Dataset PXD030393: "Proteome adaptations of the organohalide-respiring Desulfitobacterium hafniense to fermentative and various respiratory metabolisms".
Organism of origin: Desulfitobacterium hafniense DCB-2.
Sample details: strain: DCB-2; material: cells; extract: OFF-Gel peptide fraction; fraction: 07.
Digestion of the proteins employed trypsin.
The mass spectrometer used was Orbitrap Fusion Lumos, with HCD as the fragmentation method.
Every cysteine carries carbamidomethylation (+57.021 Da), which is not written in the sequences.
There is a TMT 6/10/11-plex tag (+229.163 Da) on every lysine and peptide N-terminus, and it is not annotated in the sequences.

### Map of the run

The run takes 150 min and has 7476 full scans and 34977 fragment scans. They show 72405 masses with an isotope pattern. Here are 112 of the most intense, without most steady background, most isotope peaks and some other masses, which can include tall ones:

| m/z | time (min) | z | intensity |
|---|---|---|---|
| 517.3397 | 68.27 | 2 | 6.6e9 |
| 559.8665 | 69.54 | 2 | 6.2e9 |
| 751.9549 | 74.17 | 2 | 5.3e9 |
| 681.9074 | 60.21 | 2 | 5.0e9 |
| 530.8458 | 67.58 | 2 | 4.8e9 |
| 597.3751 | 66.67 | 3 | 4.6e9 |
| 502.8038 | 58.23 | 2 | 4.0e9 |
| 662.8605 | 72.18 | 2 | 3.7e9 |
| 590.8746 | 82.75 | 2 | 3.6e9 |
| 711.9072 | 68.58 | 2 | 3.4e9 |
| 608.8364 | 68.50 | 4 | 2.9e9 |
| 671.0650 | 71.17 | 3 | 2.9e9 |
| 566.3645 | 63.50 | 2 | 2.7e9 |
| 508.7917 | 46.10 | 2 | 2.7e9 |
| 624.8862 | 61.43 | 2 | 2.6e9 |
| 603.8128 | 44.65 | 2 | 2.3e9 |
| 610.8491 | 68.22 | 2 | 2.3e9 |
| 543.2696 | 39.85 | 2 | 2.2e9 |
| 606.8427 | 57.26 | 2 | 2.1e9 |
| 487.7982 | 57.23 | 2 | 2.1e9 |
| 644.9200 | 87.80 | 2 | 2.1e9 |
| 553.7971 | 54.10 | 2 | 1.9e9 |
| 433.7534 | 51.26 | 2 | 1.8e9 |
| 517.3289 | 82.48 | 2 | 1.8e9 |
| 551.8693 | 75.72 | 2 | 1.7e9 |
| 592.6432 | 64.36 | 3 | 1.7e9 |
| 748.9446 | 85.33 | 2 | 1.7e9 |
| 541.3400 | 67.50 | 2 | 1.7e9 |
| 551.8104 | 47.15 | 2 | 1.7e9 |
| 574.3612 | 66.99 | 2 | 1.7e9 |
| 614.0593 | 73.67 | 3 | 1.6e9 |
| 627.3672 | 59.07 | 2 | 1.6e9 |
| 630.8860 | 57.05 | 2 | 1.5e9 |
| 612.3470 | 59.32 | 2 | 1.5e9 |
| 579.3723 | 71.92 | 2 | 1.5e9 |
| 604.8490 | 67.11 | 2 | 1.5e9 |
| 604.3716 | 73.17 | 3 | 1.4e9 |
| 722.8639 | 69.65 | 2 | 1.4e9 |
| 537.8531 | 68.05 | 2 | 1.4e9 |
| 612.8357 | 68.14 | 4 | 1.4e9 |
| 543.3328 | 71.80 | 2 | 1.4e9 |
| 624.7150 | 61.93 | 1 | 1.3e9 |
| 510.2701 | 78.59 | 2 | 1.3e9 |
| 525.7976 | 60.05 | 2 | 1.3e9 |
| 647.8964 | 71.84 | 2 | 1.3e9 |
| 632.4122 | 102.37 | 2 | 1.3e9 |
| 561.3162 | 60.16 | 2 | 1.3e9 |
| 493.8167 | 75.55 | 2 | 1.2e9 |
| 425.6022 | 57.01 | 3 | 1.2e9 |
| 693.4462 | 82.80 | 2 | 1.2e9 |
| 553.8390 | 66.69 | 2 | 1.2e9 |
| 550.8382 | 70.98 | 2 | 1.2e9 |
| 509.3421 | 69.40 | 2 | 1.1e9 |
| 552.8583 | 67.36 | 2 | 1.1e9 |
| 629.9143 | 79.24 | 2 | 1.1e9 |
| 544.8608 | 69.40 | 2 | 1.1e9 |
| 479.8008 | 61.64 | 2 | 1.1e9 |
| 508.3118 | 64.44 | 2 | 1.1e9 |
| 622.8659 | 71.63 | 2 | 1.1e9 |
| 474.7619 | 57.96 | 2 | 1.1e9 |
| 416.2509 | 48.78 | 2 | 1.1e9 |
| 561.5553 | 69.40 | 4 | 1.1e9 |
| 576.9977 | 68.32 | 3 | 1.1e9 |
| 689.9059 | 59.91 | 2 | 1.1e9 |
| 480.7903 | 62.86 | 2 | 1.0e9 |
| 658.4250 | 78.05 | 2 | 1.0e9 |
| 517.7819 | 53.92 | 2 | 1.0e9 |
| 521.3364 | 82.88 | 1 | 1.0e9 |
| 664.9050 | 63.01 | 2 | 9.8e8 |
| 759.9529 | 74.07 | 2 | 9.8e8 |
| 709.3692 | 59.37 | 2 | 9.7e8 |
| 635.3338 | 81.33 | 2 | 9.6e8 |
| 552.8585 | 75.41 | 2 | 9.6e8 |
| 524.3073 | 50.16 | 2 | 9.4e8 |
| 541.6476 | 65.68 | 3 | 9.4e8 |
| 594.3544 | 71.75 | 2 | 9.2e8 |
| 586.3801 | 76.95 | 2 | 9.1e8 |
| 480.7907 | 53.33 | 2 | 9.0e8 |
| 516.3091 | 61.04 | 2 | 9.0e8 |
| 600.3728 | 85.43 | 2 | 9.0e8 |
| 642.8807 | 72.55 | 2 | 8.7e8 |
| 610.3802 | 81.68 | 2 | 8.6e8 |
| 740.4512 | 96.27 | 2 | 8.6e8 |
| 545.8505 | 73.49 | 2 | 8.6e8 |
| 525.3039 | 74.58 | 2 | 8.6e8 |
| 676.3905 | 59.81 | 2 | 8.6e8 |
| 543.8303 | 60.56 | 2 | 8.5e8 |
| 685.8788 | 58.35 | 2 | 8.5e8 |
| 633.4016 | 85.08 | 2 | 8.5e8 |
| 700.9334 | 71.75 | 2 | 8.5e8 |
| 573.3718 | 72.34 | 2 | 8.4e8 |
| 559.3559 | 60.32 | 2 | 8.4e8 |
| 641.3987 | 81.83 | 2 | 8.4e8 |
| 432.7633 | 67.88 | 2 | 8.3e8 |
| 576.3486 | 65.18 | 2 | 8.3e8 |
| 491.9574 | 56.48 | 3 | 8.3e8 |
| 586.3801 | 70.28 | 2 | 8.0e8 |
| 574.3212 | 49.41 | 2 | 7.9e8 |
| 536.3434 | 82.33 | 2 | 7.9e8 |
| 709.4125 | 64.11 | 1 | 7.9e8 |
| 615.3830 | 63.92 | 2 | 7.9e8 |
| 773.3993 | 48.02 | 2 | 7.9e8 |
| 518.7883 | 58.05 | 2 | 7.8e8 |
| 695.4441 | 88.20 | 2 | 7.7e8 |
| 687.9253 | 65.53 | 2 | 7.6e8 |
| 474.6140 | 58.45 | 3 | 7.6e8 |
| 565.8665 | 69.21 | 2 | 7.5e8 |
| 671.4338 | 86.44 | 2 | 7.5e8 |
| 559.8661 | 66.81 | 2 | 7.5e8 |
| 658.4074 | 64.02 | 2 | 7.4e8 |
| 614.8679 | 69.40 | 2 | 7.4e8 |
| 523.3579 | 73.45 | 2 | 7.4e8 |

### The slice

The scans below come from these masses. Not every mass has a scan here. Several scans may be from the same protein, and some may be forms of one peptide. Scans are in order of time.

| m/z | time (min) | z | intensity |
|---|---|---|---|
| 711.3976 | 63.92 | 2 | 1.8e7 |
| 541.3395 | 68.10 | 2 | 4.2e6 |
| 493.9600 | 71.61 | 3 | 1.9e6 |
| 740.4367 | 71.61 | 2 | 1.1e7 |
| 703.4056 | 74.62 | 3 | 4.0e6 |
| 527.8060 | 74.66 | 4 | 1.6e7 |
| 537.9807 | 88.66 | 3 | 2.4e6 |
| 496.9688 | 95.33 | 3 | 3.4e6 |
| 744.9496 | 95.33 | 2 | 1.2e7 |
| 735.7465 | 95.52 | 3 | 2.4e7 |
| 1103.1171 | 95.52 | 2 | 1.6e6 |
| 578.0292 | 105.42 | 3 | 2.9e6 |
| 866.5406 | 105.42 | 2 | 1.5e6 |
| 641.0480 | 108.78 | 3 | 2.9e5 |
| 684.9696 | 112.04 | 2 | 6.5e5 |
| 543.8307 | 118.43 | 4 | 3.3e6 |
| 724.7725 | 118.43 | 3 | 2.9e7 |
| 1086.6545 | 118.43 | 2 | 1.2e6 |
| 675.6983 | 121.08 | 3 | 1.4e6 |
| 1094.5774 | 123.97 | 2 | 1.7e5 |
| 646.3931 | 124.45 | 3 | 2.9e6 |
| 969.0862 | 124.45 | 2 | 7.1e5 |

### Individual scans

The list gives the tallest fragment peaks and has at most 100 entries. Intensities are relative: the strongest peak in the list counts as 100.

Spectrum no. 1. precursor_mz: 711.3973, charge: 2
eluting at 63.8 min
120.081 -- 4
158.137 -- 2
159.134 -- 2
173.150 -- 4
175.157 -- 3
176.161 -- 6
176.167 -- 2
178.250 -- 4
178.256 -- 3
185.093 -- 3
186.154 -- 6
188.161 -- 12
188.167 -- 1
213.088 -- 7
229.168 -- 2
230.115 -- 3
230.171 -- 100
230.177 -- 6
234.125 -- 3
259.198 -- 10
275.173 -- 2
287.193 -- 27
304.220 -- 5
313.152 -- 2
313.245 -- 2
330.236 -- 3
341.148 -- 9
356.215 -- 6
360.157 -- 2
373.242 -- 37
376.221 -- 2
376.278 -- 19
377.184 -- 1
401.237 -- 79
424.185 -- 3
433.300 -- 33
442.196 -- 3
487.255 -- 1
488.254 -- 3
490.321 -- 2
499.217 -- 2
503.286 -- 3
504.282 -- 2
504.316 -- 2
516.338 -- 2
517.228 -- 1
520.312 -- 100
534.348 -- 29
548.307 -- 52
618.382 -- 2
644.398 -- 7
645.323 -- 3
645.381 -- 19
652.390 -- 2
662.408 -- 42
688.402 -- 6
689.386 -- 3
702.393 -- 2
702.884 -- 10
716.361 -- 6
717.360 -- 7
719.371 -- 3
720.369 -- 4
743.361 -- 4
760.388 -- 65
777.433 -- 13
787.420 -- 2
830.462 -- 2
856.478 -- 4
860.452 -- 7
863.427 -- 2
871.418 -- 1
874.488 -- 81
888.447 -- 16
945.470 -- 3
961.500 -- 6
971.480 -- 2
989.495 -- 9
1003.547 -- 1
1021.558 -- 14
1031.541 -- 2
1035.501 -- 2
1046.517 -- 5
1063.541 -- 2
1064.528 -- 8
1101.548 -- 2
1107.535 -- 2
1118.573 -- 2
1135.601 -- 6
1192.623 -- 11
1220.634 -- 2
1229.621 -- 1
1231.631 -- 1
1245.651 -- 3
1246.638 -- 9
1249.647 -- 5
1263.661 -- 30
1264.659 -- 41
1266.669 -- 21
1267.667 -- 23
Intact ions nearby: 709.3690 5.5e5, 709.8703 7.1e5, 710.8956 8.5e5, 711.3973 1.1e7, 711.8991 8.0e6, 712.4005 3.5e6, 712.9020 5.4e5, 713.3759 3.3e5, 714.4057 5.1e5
Interpreted peaks: 376.28: y1 +K, 433.30: y2 +G, 534.35: y3 +T, 662.41: y4 +Q, 777.43: y5 +D, 874.49: y6 +P, 1021.56: y7 +F, 1135.60: y8 +N, 287.19: b1 +G, 401.24: b2 +N, 548.31: b3 +F, 760.39: b5 +PD, 888.45: b6 +Q, 989.50: b7 +T, 1046.52: b8 +G, 516.34: y3-18, 644.40: y4-18, 645.38: y4-17, 856.48: y6-18, 1003.55: y7-18, 1118.57: y8-17, 743.36: b5-17, 871.42: b6-17, 971.48: b7-18, 259.20: a1, 373.24: a2, 520.31: a3, 860.45: a6, 961.50: a7, 702.39: parent-18^2+, 702.88: parent-17^2+, 185.09: int(PD-28), 213.09: int(PD), 230.12: int(QT), 341.15: int(PDQ), 360.16: int(FPD), 442.20: int(PDQT), 499.22: int(PDQTG), 120.08: immonium F, 230.17: tag ion
Top hit: GNFPDQTGK
Conf.: confident, 99%
Protein: Threonine synthase (Dhaf_3053, B8G015)

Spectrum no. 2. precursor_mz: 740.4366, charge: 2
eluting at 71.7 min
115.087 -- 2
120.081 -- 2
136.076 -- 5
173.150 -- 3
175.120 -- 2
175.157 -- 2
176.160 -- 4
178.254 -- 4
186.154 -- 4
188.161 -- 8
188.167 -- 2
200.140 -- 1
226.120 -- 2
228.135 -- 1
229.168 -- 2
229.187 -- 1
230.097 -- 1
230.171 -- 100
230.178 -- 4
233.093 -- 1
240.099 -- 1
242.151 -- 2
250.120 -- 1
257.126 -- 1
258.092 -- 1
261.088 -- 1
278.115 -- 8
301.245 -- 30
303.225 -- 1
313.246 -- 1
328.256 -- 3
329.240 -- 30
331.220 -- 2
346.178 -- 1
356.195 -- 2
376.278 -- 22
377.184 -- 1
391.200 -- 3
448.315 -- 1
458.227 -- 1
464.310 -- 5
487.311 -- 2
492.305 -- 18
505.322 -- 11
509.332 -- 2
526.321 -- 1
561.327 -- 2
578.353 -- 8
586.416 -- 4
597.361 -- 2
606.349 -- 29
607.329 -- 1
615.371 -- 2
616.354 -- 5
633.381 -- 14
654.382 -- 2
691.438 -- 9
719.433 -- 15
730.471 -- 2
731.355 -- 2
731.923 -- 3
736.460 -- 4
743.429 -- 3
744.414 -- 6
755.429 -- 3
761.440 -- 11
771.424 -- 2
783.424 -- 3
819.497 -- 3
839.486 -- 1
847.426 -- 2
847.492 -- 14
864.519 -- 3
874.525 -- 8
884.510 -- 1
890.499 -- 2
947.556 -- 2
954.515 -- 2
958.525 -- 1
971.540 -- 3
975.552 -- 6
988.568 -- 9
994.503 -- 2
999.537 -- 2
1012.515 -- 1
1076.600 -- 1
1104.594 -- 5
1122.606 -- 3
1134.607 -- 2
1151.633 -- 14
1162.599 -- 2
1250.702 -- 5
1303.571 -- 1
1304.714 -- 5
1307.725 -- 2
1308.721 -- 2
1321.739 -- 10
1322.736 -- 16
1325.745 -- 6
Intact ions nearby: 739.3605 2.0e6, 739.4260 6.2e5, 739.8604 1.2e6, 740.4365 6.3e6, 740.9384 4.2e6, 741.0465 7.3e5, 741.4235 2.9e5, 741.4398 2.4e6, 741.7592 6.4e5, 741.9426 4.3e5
Interpreted peaks: 376.28: y1 +K, 505.32: y2 +E, 633.38: y3 +Q, 761.44: y4 +Q, 874.53: y5 +L, 988.57: y6 +N, 1151.63: y7 +Y, 329.24: b1 +V, 492.31: b2 +Y, 606.35: b3 +N, 719.43: b4 +L, 847.49: b5 +Q, 975.55: b6 +Q, 1104.59: b7 +E, 487.31: y2-18, 615.37: y3-18, 616.35: y3-17, 743.43: y4-18, 744.41: y4-17, 971.54: y6-17, 1134.61: y7-17, 958.53: b6-17, 301.25: a1, 464.31: a2, 578.35: a3, 691.44: a4, 819.50: a5, 947.56: a6, 1076.60: a7, 731.92: parent-17^2+, 200.14: int(NL-28), 228.14: int(NL), 242.15: int(LQ), 250.12: int(YN-28), 257.13: int(QQ), 278.12: int(YN), 356.20: int(NLQ), 391.20: int(YNL), 136.08: immonium Y, 230.17: tag ion
Top hit: VYNLQQEK
Conf.: confident, 99%
Protein: Uncharacterized protein (Dhaf_2778, B8FX83)
Probably co-isolated: M[Oxidation]VNAGEPCPQCGSPLK, 3+, precursor 740.38. Ions: 586.42: y3, 730.47: y5, 847.43: b6, 890.50: y6

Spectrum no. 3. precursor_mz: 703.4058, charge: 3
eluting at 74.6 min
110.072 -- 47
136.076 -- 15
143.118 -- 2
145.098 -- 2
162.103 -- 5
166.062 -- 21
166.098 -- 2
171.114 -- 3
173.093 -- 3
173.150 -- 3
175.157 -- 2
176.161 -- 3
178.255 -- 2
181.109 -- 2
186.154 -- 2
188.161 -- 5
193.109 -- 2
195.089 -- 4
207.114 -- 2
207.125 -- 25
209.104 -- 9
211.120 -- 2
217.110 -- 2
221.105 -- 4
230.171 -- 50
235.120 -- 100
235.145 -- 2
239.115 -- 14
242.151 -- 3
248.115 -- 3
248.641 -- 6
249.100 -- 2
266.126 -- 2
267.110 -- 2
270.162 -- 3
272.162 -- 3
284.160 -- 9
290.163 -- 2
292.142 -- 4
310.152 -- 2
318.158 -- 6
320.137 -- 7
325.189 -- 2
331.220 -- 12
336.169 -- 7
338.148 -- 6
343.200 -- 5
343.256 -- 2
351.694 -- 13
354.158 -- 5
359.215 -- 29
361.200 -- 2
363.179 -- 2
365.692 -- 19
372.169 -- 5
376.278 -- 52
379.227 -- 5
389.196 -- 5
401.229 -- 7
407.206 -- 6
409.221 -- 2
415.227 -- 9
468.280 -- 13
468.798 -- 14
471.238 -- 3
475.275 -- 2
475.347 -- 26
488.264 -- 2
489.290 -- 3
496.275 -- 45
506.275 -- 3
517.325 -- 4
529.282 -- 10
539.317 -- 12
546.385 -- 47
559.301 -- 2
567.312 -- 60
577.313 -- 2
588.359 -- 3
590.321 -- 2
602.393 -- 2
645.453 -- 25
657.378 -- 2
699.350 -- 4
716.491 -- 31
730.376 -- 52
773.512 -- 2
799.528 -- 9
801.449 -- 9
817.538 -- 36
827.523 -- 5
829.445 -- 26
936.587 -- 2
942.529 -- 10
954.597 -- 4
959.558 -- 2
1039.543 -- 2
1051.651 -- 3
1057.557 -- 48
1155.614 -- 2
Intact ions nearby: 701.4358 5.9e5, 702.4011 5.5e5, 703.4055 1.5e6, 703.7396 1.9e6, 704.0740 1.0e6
Interpreted peaks: 376.28: y1 +K, 475.35: y2 +V, 546.39: y3 +A, 645.45: y4 +V, 716.49: y5 +A, 817.54: y6 +T, 954.60: y7 +H, 1051.65: y8 +P, 359.22: b1 +E, 496.28: b2 +H, 248.64: b2^2+, 567.31: b3 +A, 284.16: b3^2+, 730.38: b4 +Y, 365.69: b4^2+, 829.45: b5 +V, 415.23: b5^2+, 942.53: b6 +L, 1057.56: b7 +D, 529.28: b7^2+, 799.53: y6-18, 936.59: y7-18, 468.80: y7-18^2+, 517.33: y8-18^2+, 1039.54: b7-18, 331.22: a1, 468.28: a2, 539.32: a3, 801.45: a5, 143.12: int(AV-28), 145.10: int(TA-28), 171.11: int(AV), 173.09: int(TA), 181.11: int(HA-28), 207.13: int(PH-28), 209.10: int(HA), 211.12: int(HT-28), 221.11: int(HT-18), 235.12: int(PH), 239.12: int(HT), 242.15: int(AVA), 272.16: int(TAV), 292.14: int(HTA-18), 310.15: int(HTA), 318.16: int(PHT-18), 336.17: int(PHT), 343.20: int(TAVA), 372.17: int(HAY), 407.21: int(PHTA), 409.22: int(HTAV), 471.24: int(HAYV), 506.28: int(PHTAV), 577.31: int(PHTAVA), 110.07: immonium H, 136.08: immonium Y, 230.17: tag ion
Top hit: EHAYVLDPHTAVAVK
Conf.: confident, 99%
Protein: Threonine synthase (Dhaf_3053, B8G015)

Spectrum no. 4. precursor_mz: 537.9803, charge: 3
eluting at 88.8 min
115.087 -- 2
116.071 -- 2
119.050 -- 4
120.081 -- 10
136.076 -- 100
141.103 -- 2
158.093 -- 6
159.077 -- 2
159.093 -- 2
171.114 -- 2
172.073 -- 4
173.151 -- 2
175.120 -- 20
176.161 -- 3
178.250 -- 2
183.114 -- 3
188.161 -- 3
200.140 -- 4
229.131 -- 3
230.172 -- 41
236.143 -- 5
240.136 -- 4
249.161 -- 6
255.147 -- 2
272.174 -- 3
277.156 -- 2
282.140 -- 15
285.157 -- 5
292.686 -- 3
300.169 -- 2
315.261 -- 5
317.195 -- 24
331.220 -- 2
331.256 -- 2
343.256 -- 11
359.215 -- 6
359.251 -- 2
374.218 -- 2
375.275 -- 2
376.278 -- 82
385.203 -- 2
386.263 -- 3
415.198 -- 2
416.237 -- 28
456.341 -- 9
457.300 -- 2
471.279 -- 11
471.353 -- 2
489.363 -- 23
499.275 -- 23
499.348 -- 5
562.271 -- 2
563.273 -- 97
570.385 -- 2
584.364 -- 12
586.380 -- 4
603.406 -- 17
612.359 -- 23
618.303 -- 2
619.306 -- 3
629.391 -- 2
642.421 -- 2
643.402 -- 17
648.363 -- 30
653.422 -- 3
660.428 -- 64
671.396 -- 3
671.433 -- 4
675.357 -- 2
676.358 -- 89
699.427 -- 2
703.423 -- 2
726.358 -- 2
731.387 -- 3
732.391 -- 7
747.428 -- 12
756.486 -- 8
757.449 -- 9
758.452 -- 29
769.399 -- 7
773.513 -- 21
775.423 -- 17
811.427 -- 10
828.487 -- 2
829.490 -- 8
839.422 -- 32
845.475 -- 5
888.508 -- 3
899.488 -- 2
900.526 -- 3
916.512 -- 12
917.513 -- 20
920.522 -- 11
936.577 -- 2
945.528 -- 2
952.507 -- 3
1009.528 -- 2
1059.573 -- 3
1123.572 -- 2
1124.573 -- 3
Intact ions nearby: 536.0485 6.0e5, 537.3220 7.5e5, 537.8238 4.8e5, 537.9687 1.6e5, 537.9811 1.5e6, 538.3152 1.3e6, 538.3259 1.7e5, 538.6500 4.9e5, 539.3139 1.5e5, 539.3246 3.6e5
Interpreted peaks: 376.28: y1 +K, 489.36: y2 +I, 603.41: y3 +N, 660.43: y4 +G, 773.51: y5 +L, 936.58: y6 +Y, 359.22: b1 +E, 416.24: b2 +G, 563.27: b3 +M[Oxidation], 676.36: b4 +L, 839.42: b5 +Y, 952.51: b6 +L, 1009.53: b7 +G, 1123.57: b8 +N, 359.25: y1-17, 471.35: y2-18, 586.38: y3-17, 642.42: y4-18, 643.40: y4-17, 756.49: y5-17, 499.28: b3-64, 612.36: b4-64, 775.42: b5-64, 888.51: b6-64, 945.53: b7-64, 1059.57: b8-64, 331.22: a1, 648.36: a4, 811.43: a5, 171.11: int(LG), 172.07: int(GN), 249.16: int(LY-28), 277.16: int(LY), 285.16: int(LGN), 136.08: immonium Y, 230.17: tag ion, 1124.57: b8 M+1
Top hit: EGM[Oxidation]LYLGNIK
Conf.: confident, 99%
Protein: Uncharacterized protein (Dhaf_2778, B8FX83)

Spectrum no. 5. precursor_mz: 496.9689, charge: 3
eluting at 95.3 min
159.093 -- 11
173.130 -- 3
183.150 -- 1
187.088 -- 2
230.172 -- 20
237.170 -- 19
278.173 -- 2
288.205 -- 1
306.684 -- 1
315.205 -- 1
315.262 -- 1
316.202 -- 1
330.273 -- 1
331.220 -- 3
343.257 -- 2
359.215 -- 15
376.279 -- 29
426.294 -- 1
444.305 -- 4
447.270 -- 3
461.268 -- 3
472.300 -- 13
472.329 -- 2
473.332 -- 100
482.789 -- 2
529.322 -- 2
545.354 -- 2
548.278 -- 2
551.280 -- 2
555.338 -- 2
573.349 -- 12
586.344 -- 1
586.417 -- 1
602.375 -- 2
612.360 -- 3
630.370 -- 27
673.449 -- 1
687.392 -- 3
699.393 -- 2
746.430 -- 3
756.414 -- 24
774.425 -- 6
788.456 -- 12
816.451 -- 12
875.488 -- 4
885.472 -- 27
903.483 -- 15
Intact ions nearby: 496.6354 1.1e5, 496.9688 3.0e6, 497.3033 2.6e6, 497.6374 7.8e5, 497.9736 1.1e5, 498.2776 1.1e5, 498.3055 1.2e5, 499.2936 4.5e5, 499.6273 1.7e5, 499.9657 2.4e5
Interpreted peaks: 376.28: y1 +K, 473.33: y2 +P, 237.17: y2^2+, 586.42: y3 +I, 673.45: y4 +S, 359.22: b1 +E, 472.30: b2 +I, 573.35: b3 +T, 630.37: b4 +G, 816.45: b5 +W, 903.48: b6 +S, 555.34: b3-18, 612.36: b4-18, 885.47: b6-18, 331.22: a1, 444.31: a2, 545.35: a3, 602.38: a4, 788.46: a5, 875.49: a6, 159.09: immonium W, 230.17: tag ion
Top hit: EITGWSIPK
Conf.: confident, 99%
Protein: Threonine synthase (Dhaf_3053, B8G015)

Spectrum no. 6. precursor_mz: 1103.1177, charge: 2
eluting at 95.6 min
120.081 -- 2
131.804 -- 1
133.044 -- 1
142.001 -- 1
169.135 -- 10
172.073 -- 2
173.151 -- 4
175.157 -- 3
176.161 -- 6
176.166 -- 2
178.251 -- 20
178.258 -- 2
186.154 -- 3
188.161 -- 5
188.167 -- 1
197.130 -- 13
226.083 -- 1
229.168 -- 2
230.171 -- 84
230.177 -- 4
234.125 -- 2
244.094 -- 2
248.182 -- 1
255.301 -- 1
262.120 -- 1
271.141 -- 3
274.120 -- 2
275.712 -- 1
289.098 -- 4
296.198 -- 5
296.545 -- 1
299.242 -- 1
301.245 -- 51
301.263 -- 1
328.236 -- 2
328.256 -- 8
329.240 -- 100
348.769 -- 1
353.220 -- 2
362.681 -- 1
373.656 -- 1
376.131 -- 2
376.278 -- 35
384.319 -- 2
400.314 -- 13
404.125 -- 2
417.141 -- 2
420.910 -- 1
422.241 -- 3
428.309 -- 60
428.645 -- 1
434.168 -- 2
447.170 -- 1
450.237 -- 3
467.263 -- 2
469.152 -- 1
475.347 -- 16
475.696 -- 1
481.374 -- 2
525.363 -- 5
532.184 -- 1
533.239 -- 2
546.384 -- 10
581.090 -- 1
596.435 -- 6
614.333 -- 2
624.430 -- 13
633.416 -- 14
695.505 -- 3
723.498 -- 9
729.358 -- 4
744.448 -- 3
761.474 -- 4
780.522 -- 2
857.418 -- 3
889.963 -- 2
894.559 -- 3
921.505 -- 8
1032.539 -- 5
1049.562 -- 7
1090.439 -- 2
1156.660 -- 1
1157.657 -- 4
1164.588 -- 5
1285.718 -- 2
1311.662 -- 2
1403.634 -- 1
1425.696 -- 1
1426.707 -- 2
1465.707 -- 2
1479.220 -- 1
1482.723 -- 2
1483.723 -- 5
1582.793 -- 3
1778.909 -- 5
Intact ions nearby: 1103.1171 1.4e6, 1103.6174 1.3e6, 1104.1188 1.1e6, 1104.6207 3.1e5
Interpreted peaks: 376.28: y1 +K, 475.35: y2 +V, 546.38: y3 +A, 633.42: y4 +S, 761.47: y5 +Q, 921.51: y6 +C, 1049.56: y7 +Q, 1164.59: y8 +D, 1311.66: y9 +F, 1425.70: y10 +N, 1482.72: y11 +G, 329.24: b1 +V, 428.31: b2 +V, 525.36: b3 +P, 624.43: b4 +V, 723.50: b5 +V, 780.52: b6 +G, 894.56: b7 +N, 1156.66: b9 +FD, 744.45: y5-17, 1032.54: y7-17, 1465.71: y11-17, 301.25: a1, 400.31: a2, 596.44: a4, 695.51: a5, 169.14: int(VP-28), 172.07: int(GN), 197.13: int(VP), 234.13: int(NF-28), 244.09: int(DQ), 262.12: int(NF), 271.14: int(VGN), 289.10: int(QC), 296.20: int(VPV), 353.22: int(PVVG), 376.13: int(CQS), 404.13: int(DQC), 434.17: int(GNFD), 447.17: int(CQSA), 467.26: int(PVVGN), 532.18: int(DQCQ), 614.33: int(PVVGNF), 120.08: immonium F, 133.04: immonium C(cam), 230.17: tag ion, 1426.71: y10 M+1
Top hit: VVPVVGNFDQCQSAVK
Conf.: confident, 99%
Protein: Threonine synthase (Dhaf_3053, B8G015)

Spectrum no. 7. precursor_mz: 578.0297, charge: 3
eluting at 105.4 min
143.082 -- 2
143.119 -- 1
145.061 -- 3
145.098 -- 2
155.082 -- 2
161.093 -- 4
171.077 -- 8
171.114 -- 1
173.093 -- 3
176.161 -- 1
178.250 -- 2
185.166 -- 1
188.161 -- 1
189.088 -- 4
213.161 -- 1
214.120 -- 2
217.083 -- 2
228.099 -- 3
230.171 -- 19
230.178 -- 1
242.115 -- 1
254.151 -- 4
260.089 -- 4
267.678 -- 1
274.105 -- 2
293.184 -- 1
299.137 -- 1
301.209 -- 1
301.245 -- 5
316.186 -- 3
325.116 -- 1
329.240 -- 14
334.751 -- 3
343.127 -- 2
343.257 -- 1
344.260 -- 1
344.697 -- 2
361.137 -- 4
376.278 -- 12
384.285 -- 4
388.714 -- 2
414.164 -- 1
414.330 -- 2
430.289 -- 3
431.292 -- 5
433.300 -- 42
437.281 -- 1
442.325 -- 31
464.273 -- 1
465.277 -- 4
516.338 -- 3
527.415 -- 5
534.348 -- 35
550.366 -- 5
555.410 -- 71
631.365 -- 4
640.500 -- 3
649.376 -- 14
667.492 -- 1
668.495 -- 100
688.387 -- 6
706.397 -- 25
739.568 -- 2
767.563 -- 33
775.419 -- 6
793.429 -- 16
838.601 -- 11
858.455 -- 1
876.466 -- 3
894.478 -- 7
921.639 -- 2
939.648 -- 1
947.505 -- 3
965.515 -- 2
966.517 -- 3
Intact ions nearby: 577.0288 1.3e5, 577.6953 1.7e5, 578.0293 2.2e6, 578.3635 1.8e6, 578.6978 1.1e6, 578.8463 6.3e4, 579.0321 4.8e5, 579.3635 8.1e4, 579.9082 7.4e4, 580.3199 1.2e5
Interpreted peaks: 376.28: y1 +K, 433.30: y2 +G, 534.35: y3 +T, 267.68: y3^2+, 649.38: y4 +D, 706.40: y5 +G, 793.43: y6 +S, 894.48: y7 +T, 965.52: y8 +A, 329.24: b1 +V, 442.33: b2 +L, 555.41: b3 +I, 668.50: b4 +L, 767.56: b5 +V, 838.60: b6 +A, 939.65: b7 +T, 516.34: y3-18, 631.37: y4-18, 316.19: y4-18^2+, 688.39: y5-18, 344.70: y5-18^2+, 775.42: y6-18, 876.47: y7-18, 947.51: y8-18, 921.64: b7-18, 301.25: a1, 414.33: a2, 527.42: a3, 640.50: a4, 739.57: a5, 143.12: int(VA-28), 145.06: int(SG), 145.10: int(AT-28), 155.08: int(AT-18), 161.09: int(TS-28), 171.08: int(TS-18), 171.11: int(VA), 173.09: int(AT), 185.17: int(LV-28), 189.09: int(TS), 213.16: int(LV), 217.08: int(DT), 260.09: int(SGD), 274.11: int(GDT), 361.14: int(TSGD), 230.17: tag ion, 966.52: y8 M+1
Top hit: VLILVATSGDTGK
Conf.: confident, 99%
Protein: Threonine synthase (Dhaf_3053, B8G015)

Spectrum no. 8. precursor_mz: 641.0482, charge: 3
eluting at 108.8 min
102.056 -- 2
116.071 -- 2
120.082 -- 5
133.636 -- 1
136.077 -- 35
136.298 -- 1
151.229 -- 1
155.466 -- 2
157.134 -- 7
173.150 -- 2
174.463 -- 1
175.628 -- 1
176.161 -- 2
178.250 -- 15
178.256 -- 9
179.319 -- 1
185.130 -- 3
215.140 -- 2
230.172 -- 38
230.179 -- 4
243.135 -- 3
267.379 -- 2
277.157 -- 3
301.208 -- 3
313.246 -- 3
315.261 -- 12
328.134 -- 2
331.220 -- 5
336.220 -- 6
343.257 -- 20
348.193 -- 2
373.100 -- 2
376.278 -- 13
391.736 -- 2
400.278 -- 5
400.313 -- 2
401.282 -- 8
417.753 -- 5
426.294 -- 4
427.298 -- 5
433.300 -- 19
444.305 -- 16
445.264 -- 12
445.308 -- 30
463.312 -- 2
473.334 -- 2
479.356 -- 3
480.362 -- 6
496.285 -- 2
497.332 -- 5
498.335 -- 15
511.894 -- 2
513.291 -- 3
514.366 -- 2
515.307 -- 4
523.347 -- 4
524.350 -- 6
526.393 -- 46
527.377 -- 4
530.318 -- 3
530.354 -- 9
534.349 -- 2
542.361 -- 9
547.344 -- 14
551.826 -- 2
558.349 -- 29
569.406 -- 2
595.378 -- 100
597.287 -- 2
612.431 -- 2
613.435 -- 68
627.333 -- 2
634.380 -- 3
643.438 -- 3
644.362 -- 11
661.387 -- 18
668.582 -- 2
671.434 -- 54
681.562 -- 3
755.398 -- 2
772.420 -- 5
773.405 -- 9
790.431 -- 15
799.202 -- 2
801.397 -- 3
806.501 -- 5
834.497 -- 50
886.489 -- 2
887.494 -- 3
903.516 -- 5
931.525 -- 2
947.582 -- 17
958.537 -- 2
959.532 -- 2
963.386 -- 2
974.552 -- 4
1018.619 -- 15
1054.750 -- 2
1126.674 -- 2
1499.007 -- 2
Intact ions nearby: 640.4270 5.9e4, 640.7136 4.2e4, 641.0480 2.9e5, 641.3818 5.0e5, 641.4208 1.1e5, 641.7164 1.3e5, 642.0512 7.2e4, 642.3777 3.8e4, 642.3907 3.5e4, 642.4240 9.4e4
Interpreted peaks: 376.28: y1 +K, 433.30: y2 +G, 547.34: y3 +N, 661.39: y4 +N, 790.43: y5 +E, 903.52: y6 +I, 974.55: y7 +A, 331.22: b1 +T, 445.26: b2 +N, 558.35: b3 +L, 671.43: b4 +L, 834.50: b5 +Y, 947.58: b6 +L, 1018.62: b7 +A, 530.32: y3-17, 644.36: y4-17, 772.42: y5-18, 773.41: y5-17, 886.49: y6-17, 530.35: a3, 643.44: a4, 806.50: a5, 348.19: int(YLA), 102.06: immonium E, 136.08: immonium Y, 230.17: tag ion
Top hit: TNLLYLAIENNGK
Conf.: confident, 99%
Protein: Uncharacterized protein (Dhaf_2778, B8FX83)

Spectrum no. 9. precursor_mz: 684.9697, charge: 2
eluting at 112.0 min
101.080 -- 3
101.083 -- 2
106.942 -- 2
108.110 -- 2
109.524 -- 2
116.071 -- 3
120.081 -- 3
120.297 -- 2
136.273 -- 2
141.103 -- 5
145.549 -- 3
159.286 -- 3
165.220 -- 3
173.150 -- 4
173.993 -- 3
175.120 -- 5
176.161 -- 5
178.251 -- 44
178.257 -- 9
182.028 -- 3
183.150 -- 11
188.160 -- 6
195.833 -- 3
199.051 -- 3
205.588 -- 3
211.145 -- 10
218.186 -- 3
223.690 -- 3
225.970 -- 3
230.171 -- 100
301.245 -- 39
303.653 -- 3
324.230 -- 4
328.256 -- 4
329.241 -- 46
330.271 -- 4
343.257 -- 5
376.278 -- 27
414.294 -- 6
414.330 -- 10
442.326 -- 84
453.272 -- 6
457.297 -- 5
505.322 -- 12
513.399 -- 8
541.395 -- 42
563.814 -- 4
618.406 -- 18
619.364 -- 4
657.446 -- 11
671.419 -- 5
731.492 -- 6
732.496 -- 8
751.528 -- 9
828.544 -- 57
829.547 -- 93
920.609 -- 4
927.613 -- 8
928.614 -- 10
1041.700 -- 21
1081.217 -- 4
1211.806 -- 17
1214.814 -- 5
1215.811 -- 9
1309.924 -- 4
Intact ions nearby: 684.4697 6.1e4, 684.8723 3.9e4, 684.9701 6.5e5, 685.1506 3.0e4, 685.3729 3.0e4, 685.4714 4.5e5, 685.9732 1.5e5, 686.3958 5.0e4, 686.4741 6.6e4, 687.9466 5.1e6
Interpreted peaks: 376.28: y1 +K, 505.32: y2 +E, 618.41: y3 +L, 731.49: y4 +L, 828.54: y5 +P, 927.61: y6 +V, 329.24: b1 +V, 442.33: b2 +L, 541.40: b3 +V, 751.53: b5 +PL, 301.25: a1, 414.33: a2, 513.40: a3, 183.15: int(PL-28), 211.15: int(PL), 324.23: int(PLL), 453.27: int(PLLE), 230.17: tag ion
Top hit: VLVPLLEK
Conf.: confident, 99%
Protein: Methyltransferase type 11 (Dhaf_2749, B8FWG3)

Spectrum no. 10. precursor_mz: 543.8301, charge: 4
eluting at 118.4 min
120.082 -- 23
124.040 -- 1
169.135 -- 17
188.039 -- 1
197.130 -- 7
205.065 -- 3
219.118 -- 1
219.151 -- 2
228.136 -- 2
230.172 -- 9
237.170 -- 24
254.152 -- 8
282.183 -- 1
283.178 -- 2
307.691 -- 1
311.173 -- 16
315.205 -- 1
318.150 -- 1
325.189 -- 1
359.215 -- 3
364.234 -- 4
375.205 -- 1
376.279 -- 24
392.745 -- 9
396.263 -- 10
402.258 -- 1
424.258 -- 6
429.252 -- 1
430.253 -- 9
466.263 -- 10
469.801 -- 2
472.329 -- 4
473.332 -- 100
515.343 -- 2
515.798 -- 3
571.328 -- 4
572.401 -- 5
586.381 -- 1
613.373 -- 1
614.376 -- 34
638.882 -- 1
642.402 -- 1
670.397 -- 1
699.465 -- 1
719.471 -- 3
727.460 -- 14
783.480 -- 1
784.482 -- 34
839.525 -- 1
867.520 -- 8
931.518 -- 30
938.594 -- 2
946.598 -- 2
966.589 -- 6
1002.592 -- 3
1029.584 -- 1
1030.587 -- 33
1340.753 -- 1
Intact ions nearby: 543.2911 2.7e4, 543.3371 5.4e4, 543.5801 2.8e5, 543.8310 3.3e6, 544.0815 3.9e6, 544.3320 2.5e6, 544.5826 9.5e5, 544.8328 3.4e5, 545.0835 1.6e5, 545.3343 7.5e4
Interpreted peaks: 376.28: y1 +K, 473.33: y2 +P, 237.17: y2^2+, 572.40: y3 +V, 719.47: y4 +F, 946.60: y7 +GGL, 359.22: b1 +E, 430.25: b2 +A, 614.38: b4 +IA, 727.46: b5 +L, 784.48: b6 +G, 931.52: b7 +M[Oxidation], 1030.59: b8 +V, 1340.75: b12, 867.52: b7-64, 966.59: b8-64, 402.26: a2, 515.34: a3, 586.38: a4, 699.47: a5, 1002.59: a8, 169.14: int(VP-28), 197.13: int(VP), 205.07: int(GM[Oxidation]), 228.14: int(GGL), 254.15: int(PVG), 311.17: int(PVGG), 318.15: int(LGM[Oxidation]), 375.21: int(GGLF), 424.26: int(PVGGL), 571.33: int(PVGGLF), 120.08: immonium F, 230.17: tag ion
Top hit: EAIALGM[Oxidation]VPVGGLFVPK
Conf.: confident, 99%
Protein: Threonine synthase (Dhaf_3053, B8G015)

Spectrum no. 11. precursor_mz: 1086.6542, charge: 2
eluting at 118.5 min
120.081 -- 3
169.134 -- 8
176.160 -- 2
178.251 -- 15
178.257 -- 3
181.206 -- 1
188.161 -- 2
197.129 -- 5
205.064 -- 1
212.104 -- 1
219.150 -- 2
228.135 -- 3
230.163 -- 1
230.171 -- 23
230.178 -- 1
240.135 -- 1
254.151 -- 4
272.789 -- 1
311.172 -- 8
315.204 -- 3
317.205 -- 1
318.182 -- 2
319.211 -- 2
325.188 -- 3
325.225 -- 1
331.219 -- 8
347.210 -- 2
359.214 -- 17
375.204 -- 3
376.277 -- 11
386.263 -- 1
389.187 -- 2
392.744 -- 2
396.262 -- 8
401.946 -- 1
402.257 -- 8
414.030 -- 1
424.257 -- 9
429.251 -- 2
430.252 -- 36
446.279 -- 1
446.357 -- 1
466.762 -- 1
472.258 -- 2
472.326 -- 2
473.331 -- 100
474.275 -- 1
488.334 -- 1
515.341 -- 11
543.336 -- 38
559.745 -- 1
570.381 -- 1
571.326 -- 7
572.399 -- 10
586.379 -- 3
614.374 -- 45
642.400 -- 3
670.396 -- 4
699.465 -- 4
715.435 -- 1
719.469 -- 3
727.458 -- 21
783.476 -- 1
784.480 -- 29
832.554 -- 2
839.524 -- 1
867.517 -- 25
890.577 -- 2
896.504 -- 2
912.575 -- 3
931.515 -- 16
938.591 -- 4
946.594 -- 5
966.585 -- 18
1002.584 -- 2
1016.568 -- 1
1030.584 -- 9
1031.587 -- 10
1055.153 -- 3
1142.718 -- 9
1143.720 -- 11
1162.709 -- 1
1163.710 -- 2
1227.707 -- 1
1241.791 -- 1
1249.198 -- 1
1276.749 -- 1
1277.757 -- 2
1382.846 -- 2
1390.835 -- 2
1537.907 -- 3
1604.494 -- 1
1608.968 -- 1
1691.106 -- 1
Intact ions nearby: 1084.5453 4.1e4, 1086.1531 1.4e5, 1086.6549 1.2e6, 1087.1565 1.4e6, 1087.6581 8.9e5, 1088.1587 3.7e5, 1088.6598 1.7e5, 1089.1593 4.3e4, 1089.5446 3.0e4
The same neutral mass as scan 10, in a different charge state and at about the same time. The peaks in common include that scan's b6, b7, b8, y1, y2, y3, y4 and y7.
Interpreted peaks: 376.28: y1 +K, 473.33: y2 +P, 572.40: y3 +V, 719.47: y4 +F, 832.55: y5 +L, 946.59: y7 +GG, 1142.72: y9 +PV, 1241.79: y10 +V, 359.21: b1 +E, 430.25: b2 +A, 543.34: b3 +I, 614.37: b4 +A, 727.46: b5 +L, 784.48: b6 +G, 931.52: b7 +M[Oxidation], 1030.58: b8 +V, 867.52: b7-64, 966.59: b8-64, 1162.71: b10-64, 1276.75: b12-64, 331.22: a1, 402.26: a2, 515.34: a3, 586.38: a4, 699.47: a5, 1002.58: a8, 169.13: int(VP-28), 197.13: int(VP), 205.06: int(GM[Oxidation]), 228.14: int(GGL), 254.15: int(PVG), 311.17: int(PVGG), 318.18: int(GLF), 375.20: int(GGLF), 389.19: int(ALGM[Oxidation]), 424.26: int(PVGGL), 571.33: int(PVGGLF), 120.08: immonium F, 230.17: tag ion, 1031.59: b8 M+1, 1143.72: y9 M+1
Top hit: EAIALGM[Oxidation]VPVGGLFVPK
Conf.: confident, 99%
Protein: Threonine synthase (Dhaf_3053, B8G015)

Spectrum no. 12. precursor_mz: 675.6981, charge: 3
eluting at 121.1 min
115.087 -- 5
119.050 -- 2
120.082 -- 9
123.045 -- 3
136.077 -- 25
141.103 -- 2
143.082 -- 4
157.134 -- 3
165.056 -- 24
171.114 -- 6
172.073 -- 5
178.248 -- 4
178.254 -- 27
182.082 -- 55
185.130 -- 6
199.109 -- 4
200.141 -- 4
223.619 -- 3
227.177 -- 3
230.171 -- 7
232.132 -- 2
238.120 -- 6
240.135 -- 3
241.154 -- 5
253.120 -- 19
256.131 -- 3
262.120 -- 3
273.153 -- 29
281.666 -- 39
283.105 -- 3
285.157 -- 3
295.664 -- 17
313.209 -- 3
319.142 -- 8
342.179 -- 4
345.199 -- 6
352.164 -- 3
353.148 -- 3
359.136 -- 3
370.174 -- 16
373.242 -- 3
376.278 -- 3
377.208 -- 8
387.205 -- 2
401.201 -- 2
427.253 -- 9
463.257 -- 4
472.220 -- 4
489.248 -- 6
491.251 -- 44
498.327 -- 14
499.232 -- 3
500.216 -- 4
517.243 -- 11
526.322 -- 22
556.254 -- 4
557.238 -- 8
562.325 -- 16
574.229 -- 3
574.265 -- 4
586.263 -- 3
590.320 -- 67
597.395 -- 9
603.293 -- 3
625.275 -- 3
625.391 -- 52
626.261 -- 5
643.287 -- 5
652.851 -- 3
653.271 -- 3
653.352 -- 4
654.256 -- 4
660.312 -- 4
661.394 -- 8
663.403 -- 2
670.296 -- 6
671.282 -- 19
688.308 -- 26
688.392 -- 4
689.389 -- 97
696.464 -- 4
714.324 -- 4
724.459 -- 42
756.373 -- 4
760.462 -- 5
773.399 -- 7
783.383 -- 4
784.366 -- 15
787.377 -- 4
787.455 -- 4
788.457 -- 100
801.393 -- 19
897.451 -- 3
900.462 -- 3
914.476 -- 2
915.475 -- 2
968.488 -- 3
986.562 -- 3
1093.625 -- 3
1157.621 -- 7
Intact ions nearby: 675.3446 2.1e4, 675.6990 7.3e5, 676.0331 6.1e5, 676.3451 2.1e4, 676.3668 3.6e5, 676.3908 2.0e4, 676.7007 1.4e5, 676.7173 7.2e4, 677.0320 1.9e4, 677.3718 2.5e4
Interpreted peaks: 182.08: y1 +Y, 253.12: y2 +A, 377.21: b1 +M[Oxidation], 491.25: b2 +N, 590.32: b3 +V, 689.39: b4 +V, 788.46: b5 +V, 986.56: b7 +PT, 1157.62: b9 +GN, 427.25: b2-64, 526.32: b3-64, 625.39: b4-64, 724.46: b5-64, 1093.63: b9-64, 463.26: a2, 562.33: a3, 661.39: a4, 760.46: a5, 115.09: int(AA-28), 143.08: int(AA), 157.13: int(LA-28), 171.11: int(PT-28), 172.07: int(GN), 185.13: int(LA), 199.11: int(PT), 227.18: int(IL), 238.12: int(PTG-18), 256.13: int(PTG), 262.12: int(NF), 285.16: int(GNI), 319.14: int(GNF), 370.17: int(PTGN), 517.24: int(PTGNF), 574.27: int(PTGNFG), 120.08: immonium F, 136.08: immonium Y, 230.17: tag ion
Top hit: M[Oxidation]NVVVPTGNFGNILAAY
Conf.: confident, 99%
Protein: Threonine synthase (Dhaf_3053, B8G015)

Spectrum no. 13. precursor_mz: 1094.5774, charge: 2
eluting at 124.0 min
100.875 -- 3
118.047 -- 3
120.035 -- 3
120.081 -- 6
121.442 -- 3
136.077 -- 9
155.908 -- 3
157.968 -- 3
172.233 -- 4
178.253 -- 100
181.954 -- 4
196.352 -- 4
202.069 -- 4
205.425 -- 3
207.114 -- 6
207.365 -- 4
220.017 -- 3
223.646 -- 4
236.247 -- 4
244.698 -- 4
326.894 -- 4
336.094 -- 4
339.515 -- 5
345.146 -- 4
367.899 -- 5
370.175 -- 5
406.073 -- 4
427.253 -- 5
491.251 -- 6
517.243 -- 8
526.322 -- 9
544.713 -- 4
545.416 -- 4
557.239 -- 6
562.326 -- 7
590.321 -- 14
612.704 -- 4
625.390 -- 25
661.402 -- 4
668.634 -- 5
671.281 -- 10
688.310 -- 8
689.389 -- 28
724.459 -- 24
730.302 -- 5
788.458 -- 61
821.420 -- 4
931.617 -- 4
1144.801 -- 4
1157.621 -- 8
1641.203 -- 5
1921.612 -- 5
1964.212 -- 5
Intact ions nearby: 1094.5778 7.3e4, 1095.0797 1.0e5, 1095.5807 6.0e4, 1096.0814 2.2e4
Relative to scan 12, the neutral mass is about 163.07 Da heavier. The peaks in common include that scan's b2, b3, b4, b5 and b9. Shifted by that mass: scan 12's y1 to 345.15 (y2 here).
Interpreted peaks: 345.15: y2 +YY, 491.25: b2 +M[Oxidation]N, 590.32: b3 +V, 689.39: b4 +V, 788.46: b5 +V, 1157.62: b9, 427.25: b2-64, 526.32: b3-64, 625.39: b4-64, 724.46: b5-64, 562.33: a3, 370.18: int(PTGN), 517.24: int(PTGNF), 120.08: immonium F, 136.08: immonium Y
Top hit: M[Oxidation]NVVVPTGNFGNILAAYY
Conf.: likely, 80%
Protein: Threonine synthase (Dhaf_3053, B8G015), if the peptide is right

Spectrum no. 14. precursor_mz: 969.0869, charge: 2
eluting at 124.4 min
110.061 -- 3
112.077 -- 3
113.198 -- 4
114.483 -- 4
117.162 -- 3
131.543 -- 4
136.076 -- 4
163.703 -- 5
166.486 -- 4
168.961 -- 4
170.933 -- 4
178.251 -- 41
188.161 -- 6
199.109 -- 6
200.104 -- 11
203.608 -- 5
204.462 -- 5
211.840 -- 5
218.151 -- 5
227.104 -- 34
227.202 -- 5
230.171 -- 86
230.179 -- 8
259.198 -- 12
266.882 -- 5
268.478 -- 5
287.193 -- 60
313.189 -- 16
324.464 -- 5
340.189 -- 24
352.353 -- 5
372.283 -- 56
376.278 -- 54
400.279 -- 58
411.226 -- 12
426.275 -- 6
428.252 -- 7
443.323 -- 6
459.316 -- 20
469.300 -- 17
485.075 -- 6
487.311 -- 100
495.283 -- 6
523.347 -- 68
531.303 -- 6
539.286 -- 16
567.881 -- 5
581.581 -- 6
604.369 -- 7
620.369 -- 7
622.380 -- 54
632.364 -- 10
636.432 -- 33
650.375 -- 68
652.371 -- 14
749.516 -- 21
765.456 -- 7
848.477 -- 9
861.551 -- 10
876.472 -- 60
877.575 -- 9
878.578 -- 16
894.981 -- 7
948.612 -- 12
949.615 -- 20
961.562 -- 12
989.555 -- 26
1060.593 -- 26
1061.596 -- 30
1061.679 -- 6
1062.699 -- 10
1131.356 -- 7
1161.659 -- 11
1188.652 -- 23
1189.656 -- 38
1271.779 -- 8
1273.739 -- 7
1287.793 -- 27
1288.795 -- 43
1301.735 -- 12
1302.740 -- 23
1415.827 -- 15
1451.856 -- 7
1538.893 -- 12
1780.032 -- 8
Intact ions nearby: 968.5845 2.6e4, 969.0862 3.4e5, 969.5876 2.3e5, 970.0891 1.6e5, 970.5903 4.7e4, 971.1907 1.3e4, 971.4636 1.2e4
Interpreted peaks: 376.28: y1 +K, 523.35: y2 +F, 636.43: y3 +I, 749.52: y4 +L, 877.58: y5 +Q, 948.61: y6 +A, 1287.79: y9 +PEL, 287.19: b1 +G, 400.28: b2 +I, 487.31: b3 +S, 650.38: b4 +Y, 876.47: b6 +PE, 989.56: b7 +L, 1060.59: b8 +A, 1188.65: b9 +Q, 1301.74: b10 +L, 469.30: b3-18, 632.36: b4-18, 259.20: a1, 372.28: a2, 459.32: a3, 622.38: a4, 848.48: a6, 961.56: a7, 1273.74: a10, 199.11: int(PE-28), 200.10: int(AQ), 227.10: int(PE), 313.19: int(LAQ), 340.19: int(PEL), 411.23: int(PELA), 426.28: int(LAQL), 539.29: int(PELAQ), 652.37: int(PELAQL), 136.08: immonium Y, 230.17: tag ion, 1061.60: b8 M+1, 1288.80: y9 M+1
Top hit: GISYPELAQLIFK
Conf.: confident, 99%
Protein: Threonine synthase (Dhaf_3053, B8G015)

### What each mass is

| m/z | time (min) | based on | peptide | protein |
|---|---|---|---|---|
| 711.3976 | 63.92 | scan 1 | GNFPDQTGK | Threonine synthase (B8G015) |
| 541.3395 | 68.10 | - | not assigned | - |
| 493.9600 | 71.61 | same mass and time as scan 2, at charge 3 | VYNLQQEK | Uncharacterized protein (B8FX83) |
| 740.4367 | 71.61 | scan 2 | VYNLQQEK | Uncharacterized protein (B8FX83) |
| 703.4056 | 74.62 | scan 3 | EHAYVLDPHTAVAVK | Threonine synthase (B8G015) |
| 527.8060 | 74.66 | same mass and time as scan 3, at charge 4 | EHAYVLDPHTAVAVK | Threonine synthase (B8G015) |
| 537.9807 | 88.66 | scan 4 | EGM[Oxidation]LYLGNIK | Uncharacterized protein (B8FX83) |
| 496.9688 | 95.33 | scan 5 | EITGWSIPK | Threonine synthase (B8G015) |
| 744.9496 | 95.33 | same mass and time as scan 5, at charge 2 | EITGWSIPK | Threonine synthase (B8G015) |
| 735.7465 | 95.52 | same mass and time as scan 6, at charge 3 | VVPVVGNFDQCQSAVK | Threonine synthase (B8G015) |
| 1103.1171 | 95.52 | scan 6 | VVPVVGNFDQCQSAVK | Threonine synthase (B8G015) |
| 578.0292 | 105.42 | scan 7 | VLILVATSGDTGK | Threonine synthase (B8G015) |
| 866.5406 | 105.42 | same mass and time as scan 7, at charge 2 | VLILVATSGDTGK | Threonine synthase (B8G015) |
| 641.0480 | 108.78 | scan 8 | TNLLYLAIENNGK | Uncharacterized protein (B8FX83) |
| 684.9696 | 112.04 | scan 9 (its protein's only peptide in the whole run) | VLVPLLEK | Methyltransferase type 11 (B8FWG3) (rests on one peptide) |
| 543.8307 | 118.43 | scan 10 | EAIALGM[Oxidation]VPVGGLFVPK | Threonine synthase (B8G015) |
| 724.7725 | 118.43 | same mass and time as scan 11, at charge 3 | EAIALGM[Oxidation]VPVGGLFVPK | Threonine synthase (B8G015) |
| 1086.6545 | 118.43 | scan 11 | EAIALGM[Oxidation]VPVGGLFVPK | Threonine synthase (B8G015) |
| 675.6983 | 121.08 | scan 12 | M[Oxidation]NVVVPTGNFGNILAAY | Threonine synthase (B8G015) |
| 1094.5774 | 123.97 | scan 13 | M[Oxidation]NVVVPTGNFGNILAAYY (uncertain) | Threonine synthase (B8G015), if the peptide is right |
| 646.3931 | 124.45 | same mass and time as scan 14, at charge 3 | GISYPELAQLIFK | Threonine synthase (B8G015) |
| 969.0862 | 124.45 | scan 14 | GISYPELAQLIFK | Threonine synthase (B8G015) |

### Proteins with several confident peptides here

- Scans 1, 3, 5, 6, 7, 10, 11, 12 and 14: 8 peptides of Threonine synthase (Dhaf_3053, B8G015). These scans cover residues 8-33, 45-57, 132-144, 185-200, 256-272, 387-401 and 453-461 of its 494 residues. Scan 13 may belong here too.
- Scans 2, 4 and 8: 3 peptides of Uncharacterized protein (Dhaf_2778, B8FX83). These scans cover residues 82-89, 228-240 and 310-319 of its 417 residues.